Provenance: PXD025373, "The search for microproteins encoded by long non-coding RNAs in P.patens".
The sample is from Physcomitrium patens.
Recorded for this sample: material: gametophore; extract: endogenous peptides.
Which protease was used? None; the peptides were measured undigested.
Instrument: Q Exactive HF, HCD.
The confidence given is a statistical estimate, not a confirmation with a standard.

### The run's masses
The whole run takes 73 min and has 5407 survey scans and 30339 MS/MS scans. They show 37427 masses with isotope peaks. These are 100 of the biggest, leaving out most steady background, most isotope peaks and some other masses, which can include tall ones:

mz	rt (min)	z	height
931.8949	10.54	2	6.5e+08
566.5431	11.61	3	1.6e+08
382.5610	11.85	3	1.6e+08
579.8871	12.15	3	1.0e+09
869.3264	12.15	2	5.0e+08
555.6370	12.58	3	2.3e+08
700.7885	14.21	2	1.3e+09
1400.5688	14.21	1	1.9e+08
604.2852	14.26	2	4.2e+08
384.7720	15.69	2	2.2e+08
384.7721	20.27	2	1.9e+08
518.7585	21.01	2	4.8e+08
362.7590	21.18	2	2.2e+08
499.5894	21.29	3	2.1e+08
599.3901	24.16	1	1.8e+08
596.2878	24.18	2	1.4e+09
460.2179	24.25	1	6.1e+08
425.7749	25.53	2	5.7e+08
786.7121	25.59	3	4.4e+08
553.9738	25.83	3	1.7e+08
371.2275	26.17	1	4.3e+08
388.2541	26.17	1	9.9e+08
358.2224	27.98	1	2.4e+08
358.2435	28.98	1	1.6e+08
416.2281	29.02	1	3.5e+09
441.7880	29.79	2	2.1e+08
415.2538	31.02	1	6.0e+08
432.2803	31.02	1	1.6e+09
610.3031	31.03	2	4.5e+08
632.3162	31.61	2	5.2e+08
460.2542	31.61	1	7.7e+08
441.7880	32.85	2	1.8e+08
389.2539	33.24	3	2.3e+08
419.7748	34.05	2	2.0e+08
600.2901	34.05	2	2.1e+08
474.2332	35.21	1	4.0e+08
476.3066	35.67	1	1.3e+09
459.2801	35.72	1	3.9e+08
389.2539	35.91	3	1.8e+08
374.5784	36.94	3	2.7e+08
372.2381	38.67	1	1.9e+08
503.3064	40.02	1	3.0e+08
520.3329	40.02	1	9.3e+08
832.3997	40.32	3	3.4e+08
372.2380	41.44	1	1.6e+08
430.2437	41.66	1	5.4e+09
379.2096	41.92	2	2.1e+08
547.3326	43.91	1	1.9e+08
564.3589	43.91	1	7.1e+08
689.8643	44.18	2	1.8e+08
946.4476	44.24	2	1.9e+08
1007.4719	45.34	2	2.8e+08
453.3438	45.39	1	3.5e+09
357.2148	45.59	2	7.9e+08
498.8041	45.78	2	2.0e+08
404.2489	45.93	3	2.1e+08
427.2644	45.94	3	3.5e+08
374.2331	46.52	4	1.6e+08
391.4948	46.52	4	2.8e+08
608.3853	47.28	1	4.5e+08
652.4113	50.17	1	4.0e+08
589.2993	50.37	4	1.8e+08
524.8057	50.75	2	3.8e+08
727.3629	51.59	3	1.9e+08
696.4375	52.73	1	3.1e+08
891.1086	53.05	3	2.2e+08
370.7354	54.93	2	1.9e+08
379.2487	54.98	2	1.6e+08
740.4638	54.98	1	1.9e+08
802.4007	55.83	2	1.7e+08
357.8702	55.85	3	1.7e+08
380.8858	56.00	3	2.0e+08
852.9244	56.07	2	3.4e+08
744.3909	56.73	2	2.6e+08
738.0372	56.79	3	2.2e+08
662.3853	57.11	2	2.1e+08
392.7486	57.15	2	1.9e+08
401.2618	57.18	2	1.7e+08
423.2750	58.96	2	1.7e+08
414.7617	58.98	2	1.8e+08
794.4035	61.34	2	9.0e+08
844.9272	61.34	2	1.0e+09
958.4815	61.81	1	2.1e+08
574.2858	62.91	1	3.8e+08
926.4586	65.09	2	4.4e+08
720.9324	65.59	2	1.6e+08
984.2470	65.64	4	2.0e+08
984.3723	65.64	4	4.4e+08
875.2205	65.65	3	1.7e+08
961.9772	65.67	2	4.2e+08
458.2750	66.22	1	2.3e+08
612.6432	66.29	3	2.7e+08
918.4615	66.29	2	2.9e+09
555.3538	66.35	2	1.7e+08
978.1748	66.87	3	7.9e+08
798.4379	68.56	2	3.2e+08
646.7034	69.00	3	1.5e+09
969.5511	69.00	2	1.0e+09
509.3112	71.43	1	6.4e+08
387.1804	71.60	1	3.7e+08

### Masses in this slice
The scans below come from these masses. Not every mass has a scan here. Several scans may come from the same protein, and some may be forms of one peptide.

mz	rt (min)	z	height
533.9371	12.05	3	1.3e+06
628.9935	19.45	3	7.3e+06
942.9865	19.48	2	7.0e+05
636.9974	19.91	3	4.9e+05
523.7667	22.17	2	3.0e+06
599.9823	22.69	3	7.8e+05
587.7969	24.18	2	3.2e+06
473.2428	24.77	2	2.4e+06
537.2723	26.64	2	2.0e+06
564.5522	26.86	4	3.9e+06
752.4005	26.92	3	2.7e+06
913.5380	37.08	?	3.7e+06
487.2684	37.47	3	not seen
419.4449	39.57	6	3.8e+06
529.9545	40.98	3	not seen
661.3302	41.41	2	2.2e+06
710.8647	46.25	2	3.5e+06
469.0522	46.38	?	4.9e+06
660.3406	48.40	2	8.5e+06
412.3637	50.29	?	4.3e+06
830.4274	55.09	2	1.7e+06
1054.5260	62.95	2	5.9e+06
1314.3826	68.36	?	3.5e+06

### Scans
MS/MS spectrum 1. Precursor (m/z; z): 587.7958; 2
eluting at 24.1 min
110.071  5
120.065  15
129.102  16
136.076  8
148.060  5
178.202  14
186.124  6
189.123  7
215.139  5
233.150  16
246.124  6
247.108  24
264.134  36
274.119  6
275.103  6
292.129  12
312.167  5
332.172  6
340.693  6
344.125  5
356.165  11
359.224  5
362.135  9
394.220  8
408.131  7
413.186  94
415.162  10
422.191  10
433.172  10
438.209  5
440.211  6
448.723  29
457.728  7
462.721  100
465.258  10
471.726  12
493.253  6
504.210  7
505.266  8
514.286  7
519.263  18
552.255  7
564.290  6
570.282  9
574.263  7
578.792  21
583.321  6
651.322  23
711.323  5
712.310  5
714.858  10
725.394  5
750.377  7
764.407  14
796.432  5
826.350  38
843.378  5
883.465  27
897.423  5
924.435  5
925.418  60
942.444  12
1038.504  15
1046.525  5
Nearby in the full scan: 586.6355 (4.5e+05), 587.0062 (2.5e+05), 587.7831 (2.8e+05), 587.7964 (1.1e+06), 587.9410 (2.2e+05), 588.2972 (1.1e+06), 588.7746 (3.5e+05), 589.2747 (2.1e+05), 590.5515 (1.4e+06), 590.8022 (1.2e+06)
Peptide call: QYSAAAHNVLT
Confidence in the match: very strong, 99%
Protein: Phytocyanin domain-containing protein (LOC112281611, A0A2K1KMZ0)
Ion assignments: 120.07 [y1] | 233.15 [y2] | 583.32 [y5] | 725.39 [y7] | 796.43 [y8] | 883.47 [y9] | 1046.53 [y10] | 292.13 [b2] | 843.38 [b8] | 422.19 [b8++] | 942.44 [b9] | 471.73 [b9++] | 215.14 [y2-H2O] | 274.12 [b2-H2O] | 275.10 [b2-NH3] | 362.14 [b3-NH3] | 433.17 [b4-NH3] | 504.21 [b5-NH3] | 574.26 [b6-H2O] | 711.32 [b7-H2O] | 712.31 [b7-NH3] | 356.17 [b7-H2O++] | 826.35 [b8-NH3] | 413.19 [b8-H2O++] | 924.44 [b9-H2O] | 925.42 [b9-NH3] | 462.72 [b9-H2O++] | 1038.50 [b10-NH3] | 519.26 [b10-H2O++] | 264.13 [a2] | 578.79 [precursor-H2O++] | 110.07 [imm. H] | 136.08 [imm. Y]

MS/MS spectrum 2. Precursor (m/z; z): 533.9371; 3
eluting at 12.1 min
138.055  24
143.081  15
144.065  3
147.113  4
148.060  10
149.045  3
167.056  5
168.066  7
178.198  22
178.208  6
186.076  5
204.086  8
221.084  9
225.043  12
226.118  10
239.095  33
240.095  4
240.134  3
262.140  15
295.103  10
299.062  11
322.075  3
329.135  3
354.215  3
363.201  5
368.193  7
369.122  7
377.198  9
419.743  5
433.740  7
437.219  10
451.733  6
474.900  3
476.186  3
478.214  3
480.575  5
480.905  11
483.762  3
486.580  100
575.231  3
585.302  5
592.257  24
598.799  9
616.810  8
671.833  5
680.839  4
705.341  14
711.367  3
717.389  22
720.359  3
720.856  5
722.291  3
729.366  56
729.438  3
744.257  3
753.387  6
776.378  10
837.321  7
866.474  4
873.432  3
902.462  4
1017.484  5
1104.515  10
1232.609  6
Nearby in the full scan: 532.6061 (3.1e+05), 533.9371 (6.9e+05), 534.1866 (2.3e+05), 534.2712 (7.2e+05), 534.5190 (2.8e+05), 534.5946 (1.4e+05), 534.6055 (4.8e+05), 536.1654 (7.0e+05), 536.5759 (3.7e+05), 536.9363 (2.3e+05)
Peptide call: AAPQKSSGPAINTDDK
Confidence in the match: very strong, 99%
Protein: CP12 domain-containing protein (LOC112274188, A0A2K1IRL2)
Ion assignments: 147.11 [y1] | 262.14 [y2] | 478.21 [y4] | 592.26 [y5] | 705.34 [y6] | 776.38 [y7] | 873.43 [y8] | 437.22 [y8++] | 1017.48 [y10] | 1104.52 [y11] | 1232.61 [y12] | 616.81 [y12++] | 680.84 [y13++] | 729.37 [y14++] | 486.58 [y14+++] | 143.08 [b2] | 240.13 [b3] | 368.19 [b4] | 575.23 [y5-NH3] | 671.83 [y13-H2O++] | 720.36 [y14-H2O++] | 720.86 [y14-NH3++] | 226.12 [int(GPA)] | 354.22 [int(PQK)] | 585.30 [int(PQKSSG)]

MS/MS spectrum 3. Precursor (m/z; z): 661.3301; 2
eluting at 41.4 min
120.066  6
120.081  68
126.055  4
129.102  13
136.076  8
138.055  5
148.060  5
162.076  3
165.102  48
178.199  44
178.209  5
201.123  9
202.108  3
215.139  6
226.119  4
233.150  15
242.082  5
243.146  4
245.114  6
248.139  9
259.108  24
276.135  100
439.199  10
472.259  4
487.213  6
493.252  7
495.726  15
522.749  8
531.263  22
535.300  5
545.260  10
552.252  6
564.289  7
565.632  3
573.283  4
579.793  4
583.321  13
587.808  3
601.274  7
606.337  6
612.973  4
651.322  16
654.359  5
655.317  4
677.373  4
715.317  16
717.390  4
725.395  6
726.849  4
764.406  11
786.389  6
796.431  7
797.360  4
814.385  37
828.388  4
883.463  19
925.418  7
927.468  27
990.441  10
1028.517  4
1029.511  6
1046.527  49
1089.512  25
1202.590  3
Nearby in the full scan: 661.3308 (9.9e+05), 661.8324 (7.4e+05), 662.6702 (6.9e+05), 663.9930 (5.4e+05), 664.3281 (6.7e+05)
Compared with scan 1, this peptide measures about 147.07 Da heavier. Recurring here: that scan's y1, y2, y5, y7, y8, y9 and y10. Moved by the same mass, divided by the ion's charge: that scan's b2 to 439.20 (b3 here), b8 to 990.44 (b9 here), b8++ to 495.73 (b9++ here), b9 to 1089.51 (b10 here), b9++ to 545.26 (b10++ here).
Peptide call: FQYSAAAHNVLT
Confidence in the match: very strong, 99%
Protein: Phytocyanin domain-containing protein (LOC112281611, A0A2K1KMZ0)
Ion assignments: 120.07 [y1] | 233.15 [y2] | 583.32 [y5] | 654.36 [y6] | 725.40 [y7] | 796.43 [y8] | 883.46 [y9] | 1046.53 [y10] | 276.14 [b2] | 439.20 [b3] | 990.44 [b9] | 495.73 [b9++] | 1089.51 [b10] | 545.26 [b10++] | 1202.59 [b11] | 215.14 [y2-H2O] | 1028.52 [y10-H2O] | 259.11 [b2-NH3] | 487.21 [b9-NH3++] | 248.14 [a2] | 120.08 [imm. F] | 136.08 [imm. Y]

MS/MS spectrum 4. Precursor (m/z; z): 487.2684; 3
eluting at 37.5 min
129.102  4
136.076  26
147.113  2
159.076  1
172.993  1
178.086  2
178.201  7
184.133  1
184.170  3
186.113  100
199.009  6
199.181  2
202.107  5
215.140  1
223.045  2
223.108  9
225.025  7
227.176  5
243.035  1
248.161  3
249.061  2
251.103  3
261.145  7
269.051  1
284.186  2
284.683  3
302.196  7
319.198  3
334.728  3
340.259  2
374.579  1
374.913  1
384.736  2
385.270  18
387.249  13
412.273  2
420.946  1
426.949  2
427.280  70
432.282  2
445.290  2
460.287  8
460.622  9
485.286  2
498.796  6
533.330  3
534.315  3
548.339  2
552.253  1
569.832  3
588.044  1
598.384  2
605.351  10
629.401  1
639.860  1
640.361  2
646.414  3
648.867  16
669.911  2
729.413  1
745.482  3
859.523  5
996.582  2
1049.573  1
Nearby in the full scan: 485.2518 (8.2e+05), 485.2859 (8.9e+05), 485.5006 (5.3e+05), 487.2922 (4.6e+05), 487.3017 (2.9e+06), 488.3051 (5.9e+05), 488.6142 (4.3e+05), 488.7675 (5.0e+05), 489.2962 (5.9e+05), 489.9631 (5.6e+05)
Peptide call: YSAAAHNVLTLATK
Confidence in the match: very strong, 99%
Protein: Phytocyanin domain-containing protein (LOC112281611, A0A2K1KMZ0)
Ion assignments: 147.11 [y1] | 248.16 [y2] | 319.20 [y3] | 432.28 [y4] | 533.33 [y5] | 646.41 [y6] | 745.48 [y7] | 859.52 [y8] | 996.58 [y9] | 498.80 [y9++] | 534.32 [y10++] | 569.83 [y11++] | 605.35 [y12++] | 648.87 [y13++] | 251.10 [b2] | 129.10 [y1-H2O] | 639.86 [y13-H2O++] | 223.11 [a2] | 136.08 [imm. Y] | 640.36 [y13-H2O++ 13C]

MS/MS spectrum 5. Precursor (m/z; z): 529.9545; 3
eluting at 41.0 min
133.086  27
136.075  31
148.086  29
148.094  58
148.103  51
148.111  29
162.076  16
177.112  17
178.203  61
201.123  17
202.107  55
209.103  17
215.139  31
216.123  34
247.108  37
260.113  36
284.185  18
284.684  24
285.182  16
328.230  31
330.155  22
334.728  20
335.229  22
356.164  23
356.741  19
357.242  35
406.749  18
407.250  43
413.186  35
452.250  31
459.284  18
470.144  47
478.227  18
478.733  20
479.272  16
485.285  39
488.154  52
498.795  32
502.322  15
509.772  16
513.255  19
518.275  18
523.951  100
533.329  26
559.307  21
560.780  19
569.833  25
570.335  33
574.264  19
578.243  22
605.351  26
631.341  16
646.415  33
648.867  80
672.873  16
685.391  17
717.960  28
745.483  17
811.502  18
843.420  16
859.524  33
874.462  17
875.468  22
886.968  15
Relative to scan 4, this peptide measures about 128.06 Da heavier. Recurring here: scan 4's y5, y6, y7, y8, y9++, y11++, y12++ and y13++.
Peptide call: QYSAAAHNVLTLATK
Confidence in the match: very strong, 99%
Protein: Phytocyanin domain-containing protein (LOC112281611, A0A2K1KMZ0)
Ion assignments: 533.33 [y5] | 646.42 [y6] | 745.48 [y7] | 859.52 [y8] | 498.80 [y9++] | 569.83 [y11++] | 605.35 [y12++] | 648.87 [y13++] | 574.26 [b6-H2O] | 356.16 [b7-H2O++] | 413.19 [b8-H2O++] | 523.95 [precursor-H2O+++] | 136.08 [imm. Y] | 570.34 [y11++ 13C]

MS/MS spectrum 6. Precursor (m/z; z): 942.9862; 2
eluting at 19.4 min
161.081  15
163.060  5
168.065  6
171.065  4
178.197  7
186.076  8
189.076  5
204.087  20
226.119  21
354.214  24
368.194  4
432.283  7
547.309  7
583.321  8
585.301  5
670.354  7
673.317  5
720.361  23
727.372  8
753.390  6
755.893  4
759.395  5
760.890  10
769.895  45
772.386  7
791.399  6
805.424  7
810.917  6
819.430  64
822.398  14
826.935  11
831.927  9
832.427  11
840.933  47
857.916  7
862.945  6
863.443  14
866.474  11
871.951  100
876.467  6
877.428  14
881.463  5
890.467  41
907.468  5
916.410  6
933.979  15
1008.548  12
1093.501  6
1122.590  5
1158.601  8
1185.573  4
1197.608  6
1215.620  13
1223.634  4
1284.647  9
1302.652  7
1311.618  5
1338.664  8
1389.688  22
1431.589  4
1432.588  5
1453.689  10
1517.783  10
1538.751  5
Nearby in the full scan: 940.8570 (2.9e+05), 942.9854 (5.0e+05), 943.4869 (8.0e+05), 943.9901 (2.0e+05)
Compared with scan 2, this peptide measures about 285.17 Da heavier. Shared peaks include scan 2's b4. Moved by the same mass: that scan's y1 to 432.28 (y4 here), y2 to 547.31 (y5 here), y5 to 877.43 (y8 here), y8 to 1158.60 (y11 here), y10 to 1302.65 (y13 here).
Peptide call: AAPQKSSGPAINTDDKVVS
Confidence in the match: very strong, 99%
Protein: CP12 domain-containing protein (LOC112274188, A0A2K1IRL2)
Ion assignments: 432.28 [y4] | 547.31 [y5] | 877.43 [y8] | 1158.60 [y11] | 1215.62 [y12] | 1302.65 [y13] | 1389.69 [y14] | 1517.78 [y15] | 759.40 [y15++] | 871.95 [y17++] | 907.47 [y18++] | 368.19 [b4] | 583.32 [b6] | 670.35 [b7] | 727.37 [b8] | 1008.55 [b11] | 1122.59 [b12] | 1223.63 [b13] | 1338.66 [b14] | 1453.69 [b15] | 791.40 [b16++] | 840.93 [b17++] | 890.47 [b18++] | 1197.61 [y12-H2O] | 1284.65 [y13-H2O] | 862.95 [y17-H2O++] | 863.44 [y17-NH3++] | 831.93 [b17-H2O++] | 881.46 [b18-H2O++] | 933.98 [precursor-H2O++] | 226.12 [int(PQ)] | 354.21 [int(PQK)] | 585.30 [int(PQKSSG)] | 832.43 [b17-H2O++ 13C]

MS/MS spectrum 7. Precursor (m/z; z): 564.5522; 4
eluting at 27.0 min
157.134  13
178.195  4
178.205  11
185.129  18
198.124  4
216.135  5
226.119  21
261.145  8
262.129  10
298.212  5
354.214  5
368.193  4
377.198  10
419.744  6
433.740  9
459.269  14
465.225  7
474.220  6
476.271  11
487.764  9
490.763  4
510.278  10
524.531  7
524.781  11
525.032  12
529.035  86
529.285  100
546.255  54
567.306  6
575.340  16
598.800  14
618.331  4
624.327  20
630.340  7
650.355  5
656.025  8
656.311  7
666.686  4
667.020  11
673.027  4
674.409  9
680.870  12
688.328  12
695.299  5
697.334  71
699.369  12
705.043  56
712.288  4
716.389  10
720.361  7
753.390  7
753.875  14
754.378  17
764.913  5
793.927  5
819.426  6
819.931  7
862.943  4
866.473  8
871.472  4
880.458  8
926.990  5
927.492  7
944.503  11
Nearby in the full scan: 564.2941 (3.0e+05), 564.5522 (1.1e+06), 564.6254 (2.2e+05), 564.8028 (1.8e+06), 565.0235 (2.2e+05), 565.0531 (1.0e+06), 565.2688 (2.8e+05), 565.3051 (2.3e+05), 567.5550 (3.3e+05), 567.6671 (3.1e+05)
Relative to scan 2, the neutral mass is about 655.39 Da heavier. Recurring here: scan 2's b4. Moved by the same mass, divided by the ion's charge: that scan's y8++ to 764.91 (y14++ here), y12++ to 944.50 (y18++ here), y14+++ to 705.04 (y20+++ here).
Peptide call: AAPQKSSGPAINTDDKVVSKIE
Confidence in the match: very strong, 99%
Protein: CP12 domain-containing protein (LOC112274188, A0A2K1IRL2)
Ion assignments: 261.15 [y2] | 476.27 [y4] | 575.34 [y5] | 674.41 [y6] | 459.27 [y8++] | 567.31 [y10++] | 624.33 [y11++] | 680.87 [y12++] | 716.39 [y13++] | 764.91 [y14++] | 510.28 [y14+++] | 529.29 [y15+++] | 880.46 [y17++] | 944.50 [y18++] | 705.04 [y20+++] | 529.04 [y20++++] | 368.19 [b4] | 226.12 [int(GPA)] | 354.21 [int(PQK)]

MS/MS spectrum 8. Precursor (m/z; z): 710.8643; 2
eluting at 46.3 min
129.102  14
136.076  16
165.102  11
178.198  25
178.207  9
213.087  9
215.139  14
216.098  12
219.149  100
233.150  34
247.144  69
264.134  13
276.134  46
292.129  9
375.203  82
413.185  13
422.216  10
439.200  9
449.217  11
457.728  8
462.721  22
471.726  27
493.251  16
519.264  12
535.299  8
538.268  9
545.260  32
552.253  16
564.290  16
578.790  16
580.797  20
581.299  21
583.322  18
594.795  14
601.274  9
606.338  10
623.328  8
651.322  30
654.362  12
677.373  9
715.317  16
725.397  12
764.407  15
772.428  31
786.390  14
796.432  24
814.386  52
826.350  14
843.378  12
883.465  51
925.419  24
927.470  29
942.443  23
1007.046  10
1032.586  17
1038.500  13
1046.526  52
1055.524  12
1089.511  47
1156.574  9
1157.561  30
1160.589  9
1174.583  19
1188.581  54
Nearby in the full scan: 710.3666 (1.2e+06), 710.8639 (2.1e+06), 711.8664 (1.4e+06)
Relative to scan 3, this peptide measures about 99.07 Da heavier. The peaks in common include that scan's y2, y5, y6, y7, y8, y9 and y10. Moved by the same mass, divided by the ion's charge: scan 3's b2 to 375.20 (b3 here), b3 to 538.27 (b4 here), b9 to 1089.51 (b10 here), b9++ to 545.26 (b10++ here), b10 to 1188.58 (b11 here).
Peptide call: VFQYSAAAHNVLT
Confidence in the match: very strong, 99%
Protein: Phytocyanin domain-containing protein (LOC112281611, A0A2K1KMZ0)
Ion assignments: 233.15 [y2] | 583.32 [y5] | 654.36 [y6] | 725.40 [y7] | 796.43 [y8] | 883.47 [y9] | 1046.53 [y10] | 1174.58 [y11] | 247.14 [b2] | 375.20 [b3] | 538.27 [b4] | 1089.51 [b10] | 545.26 [b10++] | 1188.58 [b11] | 594.80 [b11++] | 215.14 [y2-H2O] | 1156.57 [y11-H2O] | 1157.56 [y11-NH3] | 578.79 [y11-H2O++] | 219.15 [a2] | 1160.59 [a11] | 264.13 [int(QY-CO)] | 276.13 [int(FQ)] | 292.13 [int(QY)] | 422.22 [int(AHNV)] | 439.20 [int(FQY)] | 136.08 [imm. Y]

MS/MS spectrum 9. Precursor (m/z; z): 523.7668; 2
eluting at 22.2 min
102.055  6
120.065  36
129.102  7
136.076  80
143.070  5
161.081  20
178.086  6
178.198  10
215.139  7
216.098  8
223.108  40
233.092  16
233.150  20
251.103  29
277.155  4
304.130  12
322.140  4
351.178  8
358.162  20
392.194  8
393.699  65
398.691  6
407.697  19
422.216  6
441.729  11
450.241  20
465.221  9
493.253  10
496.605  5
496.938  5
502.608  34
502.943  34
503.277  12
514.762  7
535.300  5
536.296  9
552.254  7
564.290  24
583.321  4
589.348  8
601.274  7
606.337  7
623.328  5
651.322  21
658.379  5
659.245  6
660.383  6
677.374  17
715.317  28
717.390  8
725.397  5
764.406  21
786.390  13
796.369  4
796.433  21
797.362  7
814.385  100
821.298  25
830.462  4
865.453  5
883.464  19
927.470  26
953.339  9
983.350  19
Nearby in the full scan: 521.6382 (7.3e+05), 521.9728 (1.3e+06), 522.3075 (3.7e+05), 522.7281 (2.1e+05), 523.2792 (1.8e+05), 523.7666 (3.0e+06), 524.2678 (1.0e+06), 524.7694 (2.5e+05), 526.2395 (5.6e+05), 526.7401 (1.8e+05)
Relative to scan 1, this peptide measures about 128.06 Da lighter. Recurring here: scan 1's y1, y2, y5, y7, y8 and y9. Moved by the same mass, divided by the ion's charge: scan 1's b8 to 715.32 (b7 here), b8++ to 358.16 (b7++ here), b9 to 814.39 (b8 here), b9++ to 407.70 (b8++ here).
Peptide call: YSAAAHNVLT
Confidence in the match: very strong, 99%
Protein: Phytocyanin domain-containing protein (LOC112281611, A0A2K1KMZ0)
Ion assignments: 120.07 [y1] | 233.15 [y2] | 583.32 [y5] | 725.40 [y7] | 796.43 [y8] | 883.46 [y9] | 251.10 [b2] | 322.14 [b3] | 601.27 [b6] | 715.32 [b7] | 358.16 [b7++] | 814.39 [b8] | 407.70 [b8++] | 927.47 [b9] | 102.06 [y1-H2O] | 215.14 [y2-H2O] | 865.45 [y9-H2O] | 233.09 [b2-H2O] | 304.13 [b3-H2O] | 796.37 [b8-H2O] | 797.36 [b8-NH3] | 398.69 [b8-H2O++] | 223.11 [a2] | 786.39 [a8] | 514.76 [precursor-H2O++] | 351.18 [int(HNV)] | 422.22 [int(AHNV)] | 136.08 [imm. Y]

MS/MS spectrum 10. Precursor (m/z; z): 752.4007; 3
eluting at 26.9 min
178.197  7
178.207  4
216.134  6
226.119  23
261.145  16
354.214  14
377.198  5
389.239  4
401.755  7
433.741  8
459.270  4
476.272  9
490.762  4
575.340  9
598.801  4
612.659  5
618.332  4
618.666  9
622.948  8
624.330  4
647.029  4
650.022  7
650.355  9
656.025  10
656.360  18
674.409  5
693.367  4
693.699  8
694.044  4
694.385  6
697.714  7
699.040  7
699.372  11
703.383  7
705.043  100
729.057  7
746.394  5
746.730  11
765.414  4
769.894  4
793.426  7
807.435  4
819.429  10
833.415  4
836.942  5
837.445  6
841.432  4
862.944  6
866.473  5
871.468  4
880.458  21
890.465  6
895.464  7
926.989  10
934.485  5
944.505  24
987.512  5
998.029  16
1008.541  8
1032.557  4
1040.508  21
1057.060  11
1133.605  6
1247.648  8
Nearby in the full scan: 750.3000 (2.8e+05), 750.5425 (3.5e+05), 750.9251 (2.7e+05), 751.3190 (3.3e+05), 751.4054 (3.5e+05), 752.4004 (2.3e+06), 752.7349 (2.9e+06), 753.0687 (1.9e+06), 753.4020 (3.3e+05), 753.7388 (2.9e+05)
Same neutral mass as scan 7, in a different charge state and at about the same time. The peaks in common include that scan's y4, y5, y6, y8++, y11++, y17++, y18++ and y20+++.
Peptide call: AAPQKSSGPAINTDDKVVSKIE
Confidence in the match: very strong, 99%
Protein: CP12 domain-containing protein (LOC112274188, A0A2K1IRL2)
Ion assignments: 261.15 [y2] | 389.24 [y3] | 476.27 [y4] | 575.34 [y5] | 674.41 [y6] | 401.76 [y7++] | 459.27 [y8++] | 1032.56 [y9] | 1133.61 [y10] | 1247.65 [y11] | 624.33 [y11++] | 793.43 [y15++] | 836.94 [y16++] | 880.46 [y17++] | 944.51 [y18++] | 1057.06 [y20++] | 705.04 [y20+++] | 895.46 [b10] | 1008.54 [b11] | 890.47 [b18++] | 998.03 [b20++] | 746.39 [precursor-H2O+++] | 746.73 [precursor-NH3+++] | 226.12 [int(GPA)] | 354.21 [int(PQK)] | 837.45 [y16++ 13C]

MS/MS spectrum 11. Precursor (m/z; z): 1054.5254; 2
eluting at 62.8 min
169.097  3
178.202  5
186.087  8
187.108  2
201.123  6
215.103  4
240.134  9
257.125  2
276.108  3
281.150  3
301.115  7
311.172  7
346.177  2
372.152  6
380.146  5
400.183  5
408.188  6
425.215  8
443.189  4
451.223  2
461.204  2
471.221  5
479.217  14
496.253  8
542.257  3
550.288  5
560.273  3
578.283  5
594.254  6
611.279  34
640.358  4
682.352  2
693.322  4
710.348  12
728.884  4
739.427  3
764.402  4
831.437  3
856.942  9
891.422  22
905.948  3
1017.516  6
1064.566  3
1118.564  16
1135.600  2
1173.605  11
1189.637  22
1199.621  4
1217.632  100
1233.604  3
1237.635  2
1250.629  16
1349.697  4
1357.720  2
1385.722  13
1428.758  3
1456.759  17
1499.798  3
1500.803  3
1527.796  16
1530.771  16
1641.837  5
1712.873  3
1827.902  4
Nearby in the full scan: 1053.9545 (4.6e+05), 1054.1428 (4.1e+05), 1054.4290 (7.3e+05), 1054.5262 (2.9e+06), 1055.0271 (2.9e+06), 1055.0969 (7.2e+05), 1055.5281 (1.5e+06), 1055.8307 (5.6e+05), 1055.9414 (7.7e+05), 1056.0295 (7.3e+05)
Peptide call: VTYDVPRWTVPAAANADVY
Confidence in the match: very strong, 99%
Protein: Phytocyanin domain-containing protein (LOC112281611, A0A2K1KMZ0)
Ion assignments: 281.15 [y2] | 891.42 [y9] | 1530.77 [y14] | 201.12 [b2] | 479.22 [b4] | 578.28 [b5] | 831.44 [b7] | 1017.52 [b8] | 1118.56 [b9] | 1217.63 [b10] | 1385.72 [b12] | 1456.76 [b13] | 728.88 [b13++] | 1527.80 [b14] | 764.40 [b14++] | 1641.84 [b15] | 1712.87 [b16] | 856.94 [b16++] | 1827.90 [b17] | 346.18 [b3-H2O] | 461.20 [b4-H2O] | 560.27 [b5-H2O] | 1199.62 [b10-H2O] | 905.95 [b17-NH3++] | 550.29 [a5] | 1189.64 [a10] | 1357.72 [a12] | 1428.76 [a13] | 1499.80 [a14] | 169.10 [int(PA)] | 186.09 [int(AN)] | 187.11 [int(DV-CO)] | 215.10 [int(DV)] | 240.13 [int(PAA)] | 257.13 [int(AAN)] | 301.12 [int(NAD)] | 311.17 [int(PAAA)] | 372.15 [int(ANAD)] | 380.15 [int(TYD)] | 400.18 [int(NADV)] | 425.22 [int(PAAAN)] | 496.25 [int(PAAANA)] | 640.36 [int(PRWTV)] | 1500.80 [a14 13C]

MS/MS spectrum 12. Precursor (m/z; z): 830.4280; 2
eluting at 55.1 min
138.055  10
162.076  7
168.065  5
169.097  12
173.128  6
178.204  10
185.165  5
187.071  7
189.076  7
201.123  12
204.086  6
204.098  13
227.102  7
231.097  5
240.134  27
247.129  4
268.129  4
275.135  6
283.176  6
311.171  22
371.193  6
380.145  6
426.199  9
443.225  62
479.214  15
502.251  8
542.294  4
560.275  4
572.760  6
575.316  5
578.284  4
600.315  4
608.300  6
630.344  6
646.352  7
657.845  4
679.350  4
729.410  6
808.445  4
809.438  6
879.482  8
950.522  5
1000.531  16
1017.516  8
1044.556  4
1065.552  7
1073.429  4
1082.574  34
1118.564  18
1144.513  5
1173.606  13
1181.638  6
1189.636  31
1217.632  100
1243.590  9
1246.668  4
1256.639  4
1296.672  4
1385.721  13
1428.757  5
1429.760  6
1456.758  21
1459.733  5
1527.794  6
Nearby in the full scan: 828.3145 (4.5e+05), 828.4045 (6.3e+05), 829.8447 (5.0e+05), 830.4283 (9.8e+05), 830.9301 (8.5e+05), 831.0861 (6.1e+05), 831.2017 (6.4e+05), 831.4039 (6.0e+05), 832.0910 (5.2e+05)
Against scan 11, the neutral mass is about 448.19 Da lighter. Shared peaks include scan 11's b4, b5, b8, b9, b10, b12, b13 and b14. Moved by the same mass: that scan's y9 to 443.23 (y5 here), y14 to 1082.57 (y10 here).
Peptide call: VTYDVPRWTVPAAAN
Confidence in the match: very strong, 99%
Protein: Phytocyanin domain-containing protein (LOC112281611, A0A2K1KMZ0)
Ion assignments: 204.10 [y2] | 275.14 [y3] | 443.23 [y5] | 542.29 [y6] | 1082.57 [y10] | 1181.64 [y11] | 1296.67 [y12] | 1459.73 [y13] | 201.12 [b2] | 479.21 [b4] | 578.28 [b5] | 1017.52 [b8] | 1118.56 [b9] | 1217.63 [b10] | 657.85 [b11++] | 1385.72 [b12] | 1456.76 [b13] | 1527.79 [b14] | 187.07 [y2-NH3] | 426.20 [y5-NH3] | 1065.55 [y10-NH3] | 560.28 [b5-H2O] | 600.32 [b10-H2O++] | 173.13 [a2] | 1189.64 [a10] | 1428.76 [a13] | 169.10 [int(PA)] | 240.13 [int(PAA)] | 311.17 [int(PAAA)] | 380.15 [int(TYD)] | 1429.76 [a13 13C]

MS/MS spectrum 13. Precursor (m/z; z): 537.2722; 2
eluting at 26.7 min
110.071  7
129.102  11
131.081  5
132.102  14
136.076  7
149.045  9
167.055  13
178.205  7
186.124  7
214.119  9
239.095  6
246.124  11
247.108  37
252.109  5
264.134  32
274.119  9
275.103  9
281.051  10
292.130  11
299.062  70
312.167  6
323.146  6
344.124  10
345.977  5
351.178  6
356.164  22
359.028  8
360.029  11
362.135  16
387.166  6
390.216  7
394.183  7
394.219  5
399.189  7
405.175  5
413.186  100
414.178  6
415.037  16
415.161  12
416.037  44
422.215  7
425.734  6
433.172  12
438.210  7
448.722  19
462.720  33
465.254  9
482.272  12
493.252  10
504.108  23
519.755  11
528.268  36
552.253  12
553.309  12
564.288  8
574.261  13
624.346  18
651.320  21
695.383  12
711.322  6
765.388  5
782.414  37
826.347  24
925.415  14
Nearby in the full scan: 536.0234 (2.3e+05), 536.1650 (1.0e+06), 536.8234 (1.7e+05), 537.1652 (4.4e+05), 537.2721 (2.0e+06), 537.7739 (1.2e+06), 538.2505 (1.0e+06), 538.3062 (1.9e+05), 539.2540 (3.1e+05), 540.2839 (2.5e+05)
Compared with scan 1, the neutral mass is about 101.05 Da lighter. Shared peaks include that scan's b2. Moved by the same mass: that scan's y2 to 132.10 (y1 here), y5 to 482.27 (y4 here), y7 to 624.35 (y6 here), y8 to 695.38 (y7 here), y9 to 782.41 (y8 here).
Peptide call: QYSAAAHNVL
Confidence in the match: very strong, 99%
Protein: Phytocyanin domain-containing protein (LOC112281611, A0A2K1KMZ0)
Ion assignments: 132.10 [y1] | 482.27 [y4] | 553.31 [y5] | 624.35 [y6] | 695.38 [y7] | 782.41 [y8] | 292.13 [b2] | 765.39 [y8-NH3] | 274.12 [b2-H2O] | 275.10 [b2-NH3] | 362.14 [b3-NH3] | 433.17 [b4-NH3] | 574.26 [b6-H2O] | 711.32 [b7-H2O] | 356.16 [b7-H2O++] | 826.35 [b8-NH3] | 413.19 [b8-H2O++] | 925.42 [b9-NH3] | 462.72 [b9-H2O++] | 264.13 [a2] | 528.27 [precursor-H2O++] | 186.12 [int(NV-CO)] | 214.12 [int(NV)] | 252.11 [int(HN)] | 323.15 [int(AHN)] | 351.18 [int(HNV)] | 394.18 [int(AAHN)] | 422.22 [int(AHNV)] | 110.07 [imm. H] | 136.08 [imm. Y]

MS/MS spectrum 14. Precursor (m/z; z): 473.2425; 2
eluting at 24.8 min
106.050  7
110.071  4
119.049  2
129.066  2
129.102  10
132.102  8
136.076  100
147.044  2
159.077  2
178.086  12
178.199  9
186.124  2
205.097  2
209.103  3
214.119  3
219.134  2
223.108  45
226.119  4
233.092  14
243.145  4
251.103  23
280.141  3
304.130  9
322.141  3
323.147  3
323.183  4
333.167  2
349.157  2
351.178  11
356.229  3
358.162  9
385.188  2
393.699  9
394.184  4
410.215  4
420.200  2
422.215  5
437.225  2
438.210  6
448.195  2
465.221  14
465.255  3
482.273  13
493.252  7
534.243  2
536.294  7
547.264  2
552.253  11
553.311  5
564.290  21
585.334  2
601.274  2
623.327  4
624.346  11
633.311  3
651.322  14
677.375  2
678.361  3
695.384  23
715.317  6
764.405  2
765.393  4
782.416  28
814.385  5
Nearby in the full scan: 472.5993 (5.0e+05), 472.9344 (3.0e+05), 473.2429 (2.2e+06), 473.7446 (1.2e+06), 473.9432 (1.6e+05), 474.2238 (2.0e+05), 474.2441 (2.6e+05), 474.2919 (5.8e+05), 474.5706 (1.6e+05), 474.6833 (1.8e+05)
Against scan 9, this peptide measures about 101.05 Da lighter. Recurring here: that scan's b2, b3, b6, b7, b7++ and b8. Shifted by that mass: that scan's y2 to 132.10 (y1 here), y5 to 482.27 (y4 here), y7 to 624.35 (y6 here), y8 to 695.38 (y7 here), y9 to 782.42 (y8 here).
Peptide call: YSAAAHNVL
Confidence in the match: very strong, 99%
Protein: Phytocyanin domain-containing protein (LOC112281611, A0A2K1KMZ0)
Ion assignments: 132.10 [y1] | 482.27 [y4] | 553.31 [y5] | 624.35 [y6] | 695.38 [y7] | 782.42 [y8] | 251.10 [b2] | 322.14 [b3] | 601.27 [b6] | 715.32 [b7] | 358.16 [b7++] | 814.39 [b8] | 678.36 [y7-NH3] | 764.41 [y8-H2O] | 765.39 [y8-NH3] | 233.09 [b2-H2O] | 304.13 [b3-H2O] | 349.16 [b7-H2O++] | 223.11 [a2] | 159.08 [int(SA)] | 186.12 [int(NV-CO)] | 209.10 [int(AH)] | 214.12 [int(NV)] | 280.14 [int(AAH)] | 323.15 [int(AHN)] | 351.18 [int(HNV)] | 394.18 [int(AAHN)] | 422.22 [int(AHNV)] | 110.07 [imm. H] | 136.08 [imm. Y]

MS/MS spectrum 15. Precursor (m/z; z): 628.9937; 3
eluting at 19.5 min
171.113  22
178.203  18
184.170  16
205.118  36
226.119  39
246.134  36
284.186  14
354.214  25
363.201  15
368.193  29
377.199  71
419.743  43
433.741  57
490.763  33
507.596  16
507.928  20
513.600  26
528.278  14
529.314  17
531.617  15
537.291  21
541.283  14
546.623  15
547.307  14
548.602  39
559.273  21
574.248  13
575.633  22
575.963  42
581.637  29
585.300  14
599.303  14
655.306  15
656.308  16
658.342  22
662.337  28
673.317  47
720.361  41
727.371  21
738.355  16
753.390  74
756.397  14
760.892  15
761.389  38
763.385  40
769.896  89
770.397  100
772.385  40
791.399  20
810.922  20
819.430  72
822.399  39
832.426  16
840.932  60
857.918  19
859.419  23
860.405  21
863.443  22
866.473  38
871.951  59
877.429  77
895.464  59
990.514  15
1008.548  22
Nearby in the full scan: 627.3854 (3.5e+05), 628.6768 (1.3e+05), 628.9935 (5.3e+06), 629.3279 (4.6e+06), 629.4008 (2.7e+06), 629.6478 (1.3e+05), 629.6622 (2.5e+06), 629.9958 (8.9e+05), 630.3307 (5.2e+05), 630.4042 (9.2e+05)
The same neutral mass as scan 6, at another charge and at about the same time. Recurring here: that scan's b4, b8, b11, b16++, b17++, y5, y8 and y17++.
Peptide call: AAPQKSSGPAINTDDKVVS
Confidence in the match: very strong, 99%
Protein: CP12 domain-containing protein (LOC112274188, A0A2K1IRL2)
Ion assignments: 205.12 [y2] | 547.31 [y5] | 662.34 [y6] | 763.39 [y7] | 877.43 [y8] | 990.51 [y9] | 871.95 [y17++] | 581.64 [y17+++] | 368.19 [b4] | 727.37 [b8] | 895.46 [b10] | 1008.55 [b11] | 791.40 [b16++] | 840.93 [b17++] | 859.42 [y8-H2O] | 860.41 [y8-NH3] | 863.44 [y17-NH3++] | 832.43 [b17-NH3++] | 226.12 [int(GPA)] | 354.21 [int(PQK)] | 528.28 [int(PQKSS)] | 585.30 [int(PQKSSG)]

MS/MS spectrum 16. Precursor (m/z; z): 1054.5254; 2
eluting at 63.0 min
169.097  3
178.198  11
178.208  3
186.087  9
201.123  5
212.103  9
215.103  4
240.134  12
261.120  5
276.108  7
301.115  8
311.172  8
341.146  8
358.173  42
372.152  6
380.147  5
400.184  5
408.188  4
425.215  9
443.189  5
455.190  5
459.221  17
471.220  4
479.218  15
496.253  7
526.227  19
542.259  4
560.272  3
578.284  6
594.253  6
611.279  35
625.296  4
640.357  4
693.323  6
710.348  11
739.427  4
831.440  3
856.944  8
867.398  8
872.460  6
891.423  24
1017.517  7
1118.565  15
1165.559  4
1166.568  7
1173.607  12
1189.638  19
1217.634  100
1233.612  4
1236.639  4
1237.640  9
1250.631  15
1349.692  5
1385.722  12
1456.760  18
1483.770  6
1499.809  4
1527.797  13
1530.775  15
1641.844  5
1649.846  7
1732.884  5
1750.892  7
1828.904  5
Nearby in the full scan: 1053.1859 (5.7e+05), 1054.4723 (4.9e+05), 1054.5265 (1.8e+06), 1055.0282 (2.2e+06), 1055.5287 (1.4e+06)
Same precursor as scan 11 and at about the same time. Recurring here: that scan's b10, b12, b13, b14, b15, b16++, y9 and y14.
Peptide call: VTYDVPRWTVPAAANADVY
Confidence in the match: very strong, 99%
Protein: Phytocyanin domain-containing protein (LOC112281611, A0A2K1KMZ0)
Ion assignments: 891.42 [y9] | 1530.78 [y14] | 201.12 [b2] | 479.22 [b4] | 578.28 [b5] | 831.44 [b7] | 1017.52 [b8] | 1118.57 [b9] | 1217.63 [b10] | 1385.72 [b12] | 1456.76 [b13] | 1527.80 [b14] | 1641.84 [b15] | 856.94 [b16++] | 560.27 [b5-H2O] | 1189.64 [a10] | 1499.81 [a14] | 240.13 [int(PAA)] | 301.12 [int(NAD)] | 311.17 [int(PAAA)] | 372.15 [int(ANAD)] | 380.15 [int(TYD)] | 400.18 [int(NADV)] | 425.22 [int(PAAAN)] | 496.25 [int(PAAANA)] | 640.36 [int(PRWTV)]

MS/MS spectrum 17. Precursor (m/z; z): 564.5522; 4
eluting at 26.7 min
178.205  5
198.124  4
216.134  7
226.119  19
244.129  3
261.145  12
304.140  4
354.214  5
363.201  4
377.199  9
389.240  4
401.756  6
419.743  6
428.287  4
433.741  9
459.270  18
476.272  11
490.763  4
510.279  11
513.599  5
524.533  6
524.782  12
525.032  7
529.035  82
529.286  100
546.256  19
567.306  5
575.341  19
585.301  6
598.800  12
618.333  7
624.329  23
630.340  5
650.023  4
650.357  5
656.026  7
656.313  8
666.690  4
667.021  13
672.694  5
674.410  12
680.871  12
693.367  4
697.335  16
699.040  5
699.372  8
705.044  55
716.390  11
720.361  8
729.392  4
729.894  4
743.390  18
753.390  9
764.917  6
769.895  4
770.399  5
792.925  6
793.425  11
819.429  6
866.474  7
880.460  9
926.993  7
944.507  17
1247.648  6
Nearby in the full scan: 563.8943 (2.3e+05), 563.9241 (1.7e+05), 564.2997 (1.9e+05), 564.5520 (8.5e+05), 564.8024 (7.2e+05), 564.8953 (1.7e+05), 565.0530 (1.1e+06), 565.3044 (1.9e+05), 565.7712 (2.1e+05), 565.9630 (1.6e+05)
The same precursor as scan 7 and at about the same time. The peaks in common include scan 7's y13++, y14++, y14+++, y15+++, y17++, y18++, y20+++ and y20++++.
Peptide call: AAPQKSSGPAINTDDKVVSKIE
Confidence in the match: very strong, 99%
Protein: CP12 domain-containing protein (LOC112274188, A0A2K1IRL2)
Ion assignments: 261.15 [y2] | 389.24 [y3] | 476.27 [y4] | 575.34 [y5] | 674.41 [y6] | 401.76 [y7++] | 459.27 [y8++] | 567.31 [y10++] | 1247.65 [y11] | 624.33 [y11++] | 680.87 [y12++] | 716.39 [y13++] | 764.92 [y14++] | 510.28 [y14+++] | 793.43 [y15++] | 529.29 [y15+++] | 880.46 [y17++] | 944.51 [y18++] | 672.69 [y19+++] | 705.04 [y20+++] | 529.04 [y20++++] | 198.12 [int(PQ-CO)] | 216.13 [int(KS)] | 226.12 [int(PQ)] | 244.13 [int(DK)] | 354.21 [int(PQK)] | 428.29 [int(VSKI)] | 585.30 [int(PQKSSG)]

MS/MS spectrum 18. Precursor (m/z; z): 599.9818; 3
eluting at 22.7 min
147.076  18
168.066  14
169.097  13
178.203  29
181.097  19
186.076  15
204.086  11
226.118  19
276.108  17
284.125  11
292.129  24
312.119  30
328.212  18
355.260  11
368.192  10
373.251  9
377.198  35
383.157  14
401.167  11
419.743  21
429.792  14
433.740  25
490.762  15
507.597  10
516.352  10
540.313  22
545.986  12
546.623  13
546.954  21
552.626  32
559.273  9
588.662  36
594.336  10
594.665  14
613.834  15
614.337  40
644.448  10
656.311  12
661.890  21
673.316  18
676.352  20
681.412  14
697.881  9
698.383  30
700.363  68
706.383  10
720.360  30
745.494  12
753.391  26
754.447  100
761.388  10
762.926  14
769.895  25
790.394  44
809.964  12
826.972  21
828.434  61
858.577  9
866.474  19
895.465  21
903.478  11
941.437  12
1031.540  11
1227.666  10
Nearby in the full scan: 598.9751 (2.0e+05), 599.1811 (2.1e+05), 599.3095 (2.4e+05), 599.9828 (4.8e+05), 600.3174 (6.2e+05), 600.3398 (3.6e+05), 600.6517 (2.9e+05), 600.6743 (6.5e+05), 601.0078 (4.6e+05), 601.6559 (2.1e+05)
Relative to scan 6, this peptide measures about 87.03 Da lighter. Shared peaks include scan 6's b4. Shifted by that mass, divided by the ion's charge: that scan's y8 to 790.39 (y7 here), y17++ to 828.43 (y16++ here).
Peptide call: AAPQKSSGPAINTDDKVV
Confidence in the match: strong, 90%
Protein: CP12 domain-containing protein (LOC112274188, A0A2K1IRL2)
Ion assignments: 676.35 [y6] | 790.39 [y7] | 903.48 [y8] | 828.43 [y16++] | 552.63 [y16+++] | 368.19 [b4] | 895.47 [b10]
Probable second peptide in the scan: YQGKYTAEITKKLKQ, 3+, precursor 600.34. Ions: 147.08 [y1] | 292.13 [b2] | 516.35 [y4] | 644.45 [y5] | 745.49 [y6] | 858.58 [y7] | 941.44 [b8]

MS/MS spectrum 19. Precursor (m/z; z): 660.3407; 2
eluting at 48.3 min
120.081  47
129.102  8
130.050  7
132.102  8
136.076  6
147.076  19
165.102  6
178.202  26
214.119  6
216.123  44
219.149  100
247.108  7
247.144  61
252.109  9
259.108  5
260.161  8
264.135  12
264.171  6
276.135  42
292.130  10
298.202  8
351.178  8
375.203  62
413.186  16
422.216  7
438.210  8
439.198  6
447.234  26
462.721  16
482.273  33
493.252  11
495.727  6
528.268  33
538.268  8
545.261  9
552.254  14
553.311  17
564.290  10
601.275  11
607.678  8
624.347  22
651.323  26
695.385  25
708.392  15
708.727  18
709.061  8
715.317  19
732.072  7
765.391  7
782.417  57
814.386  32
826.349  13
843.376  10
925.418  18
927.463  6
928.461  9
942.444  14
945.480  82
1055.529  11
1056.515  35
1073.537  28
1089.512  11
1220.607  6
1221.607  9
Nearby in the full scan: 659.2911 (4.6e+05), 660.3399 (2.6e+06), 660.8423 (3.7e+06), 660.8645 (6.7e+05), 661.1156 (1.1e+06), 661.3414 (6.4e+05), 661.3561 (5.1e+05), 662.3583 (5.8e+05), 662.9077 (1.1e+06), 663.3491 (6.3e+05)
Compared with scan 8, the neutral mass is about 101.05 Da lighter. Shared peaks include scan 8's b2, b3, b4, b10 and b10++. Shifted by that mass: that scan's y2 to 132.10 (y1 here), y5 to 482.27 (y4 here), y6 to 553.31 (y5 here), y7 to 624.35 (y6 here), y8 to 695.39 (y7 here).
Peptide call: VFQYSAAAHNVL
Confidence in the match: very strong, 99%
Protein: Phytocyanin domain-containing protein (LOC112281611, A0A2K1KMZ0)
Ion assignments: 132.10 [y1] | 482.27 [y4] | 553.31 [y5] | 624.35 [y6] | 695.39 [y7] | 782.42 [y8] | 945.48 [y9] | 1073.54 [y10] | 1220.61 [y11] | 247.14 [b2] | 375.20 [b3] | 538.27 [b4] | 1089.51 [b10] | 545.26 [b10++] | 765.39 [y8-NH3] | 927.46 [y9-H2O] | 928.46 [y9-NH3] | 1055.53 [y10-H2O] | 1056.52 [y10-NH3] | 528.27 [y10-H2O++] | 219.15 [a2] | 214.12 [int(NV)] | 252.11 [int(HN)] | 264.14 [int(QY-CO)] | 276.14 [int(FQ)] | 292.13 [int(QY)] | 351.18 [int(HNV)] | 422.22 [int(AHNV)] | 439.20 [int(FQY)] | 120.08 [imm. F] | 136.08 [imm. Y] | 1221.61 [y11 13C]

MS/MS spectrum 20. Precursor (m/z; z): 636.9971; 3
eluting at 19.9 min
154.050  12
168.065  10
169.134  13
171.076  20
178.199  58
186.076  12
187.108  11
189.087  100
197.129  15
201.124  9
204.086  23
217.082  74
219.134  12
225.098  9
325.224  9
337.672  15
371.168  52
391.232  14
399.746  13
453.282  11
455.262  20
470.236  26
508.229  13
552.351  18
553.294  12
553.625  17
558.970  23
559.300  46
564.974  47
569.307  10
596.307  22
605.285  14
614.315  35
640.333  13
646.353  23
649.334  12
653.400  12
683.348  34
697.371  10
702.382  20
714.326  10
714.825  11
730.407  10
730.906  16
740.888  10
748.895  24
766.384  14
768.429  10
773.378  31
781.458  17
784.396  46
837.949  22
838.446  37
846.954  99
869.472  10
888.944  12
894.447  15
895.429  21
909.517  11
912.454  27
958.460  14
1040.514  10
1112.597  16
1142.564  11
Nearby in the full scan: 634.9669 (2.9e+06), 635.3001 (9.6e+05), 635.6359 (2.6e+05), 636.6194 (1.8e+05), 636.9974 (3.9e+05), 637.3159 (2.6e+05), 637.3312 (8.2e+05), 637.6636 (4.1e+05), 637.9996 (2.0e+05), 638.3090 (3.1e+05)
Peptide call: SEPVKQVTQQTNVVHSGA
Confidence in the match: very strong, 99%
Protein: Uncharacterized protein (LOC112278993, A0A2K1L4N4)
Ion assignments: 371.17 [y4] | 470.24 [y5] | 569.31 [y6] | 683.35 [y7] | 784.40 [y8] | 912.45 [y9] | 1040.51 [y10] | 748.90 [y14++] | 846.95 [y16++] | 564.97 [y16+++] | 217.08 [b2] | 768.43 [b7] | 869.47 [b8] | 838.45 [b15++] | 766.38 [y8-H2O] | 894.45 [y9-H2O] | 895.43 [y9-NH3] | 837.95 [y16-H2O++] | 189.09 [a2] | 169.13 [int(PV-CO)] | 197.13 [int(PV)] | 201.12 [int(VT)] | 225.10 [int(HS)] | 325.22 [int(PVK)] | 453.28 [int(PVKQ)] | 552.35 [int(PVKQV)] | 653.40 [int(PVKQVT)]

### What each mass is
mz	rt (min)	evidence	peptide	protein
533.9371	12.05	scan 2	AAPQKSSGPAINTDDK	CP12 domain-containing protein (A0A2K1IRL2)
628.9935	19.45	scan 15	AAPQKSSGPAINTDDKVVS	CP12 domain-containing protein (A0A2K1IRL2)
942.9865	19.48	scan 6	AAPQKSSGPAINTDDKVVS	CP12 domain-containing protein (A0A2K1IRL2)
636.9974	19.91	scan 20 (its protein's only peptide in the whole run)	SEPVKQVTQQTNVVHSGA	Uncharacterized protein (A0A2K1L4N4) (rests on one peptide)
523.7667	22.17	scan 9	YSAAAHNVLT	Phytocyanin domain-containing protein (A0A2K1KMZ0)
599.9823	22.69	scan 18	AAPQKSSGPAINTDDKVV	CP12 domain-containing protein (A0A2K1IRL2)
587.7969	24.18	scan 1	QYSAAAHNVLT	Phytocyanin domain-containing protein (A0A2K1KMZ0)
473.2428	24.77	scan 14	YSAAAHNVL	Phytocyanin domain-containing protein (A0A2K1KMZ0)
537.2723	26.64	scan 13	QYSAAAHNVL	Phytocyanin domain-containing protein (A0A2K1KMZ0)
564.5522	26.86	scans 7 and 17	AAPQKSSGPAINTDDKVVSKIE	CP12 domain-containing protein (A0A2K1IRL2)
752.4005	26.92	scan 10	AAPQKSSGPAINTDDKVVSKIE	CP12 domain-containing protein (A0A2K1IRL2)
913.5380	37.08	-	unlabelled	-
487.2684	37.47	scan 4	YSAAAHNVLTLATK	Phytocyanin domain-containing protein (A0A2K1KMZ0)
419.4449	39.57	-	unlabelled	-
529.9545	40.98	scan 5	QYSAAAHNVLTLATK	Phytocyanin domain-containing protein (A0A2K1KMZ0)
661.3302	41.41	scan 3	FQYSAAAHNVLT	Phytocyanin domain-containing protein (A0A2K1KMZ0)
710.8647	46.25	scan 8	VFQYSAAAHNVLT	Phytocyanin domain-containing protein (A0A2K1KMZ0)
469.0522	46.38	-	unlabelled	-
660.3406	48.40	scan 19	VFQYSAAAHNVL	Phytocyanin domain-containing protein (A0A2K1KMZ0)
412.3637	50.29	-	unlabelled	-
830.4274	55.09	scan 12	VTYDVPRWTVPAAAN	Phytocyanin domain-containing protein (A0A2K1KMZ0)
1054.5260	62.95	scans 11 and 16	VTYDVPRWTVPAAANADVY	Phytocyanin domain-containing protein (A0A2K1KMZ0)
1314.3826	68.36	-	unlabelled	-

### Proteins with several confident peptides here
- Scans 1, 3, 4, 5, 8, 9, 11, 12, 13, 14, 16 and 19: 11 peptides of Phytocyanin domain-containing protein (LOC112281611, A0A2K1KMZ0). These scans cover residues 26-44 and 62-78 of its 177 residues.
- Scans 2, 6, 7, 10, 15, 17 and 18: 4 peptides of CP12 domain-containing protein (LOC112274188, A0A2K1IRL2). These scans cover residues 48-69 of its 123 residues.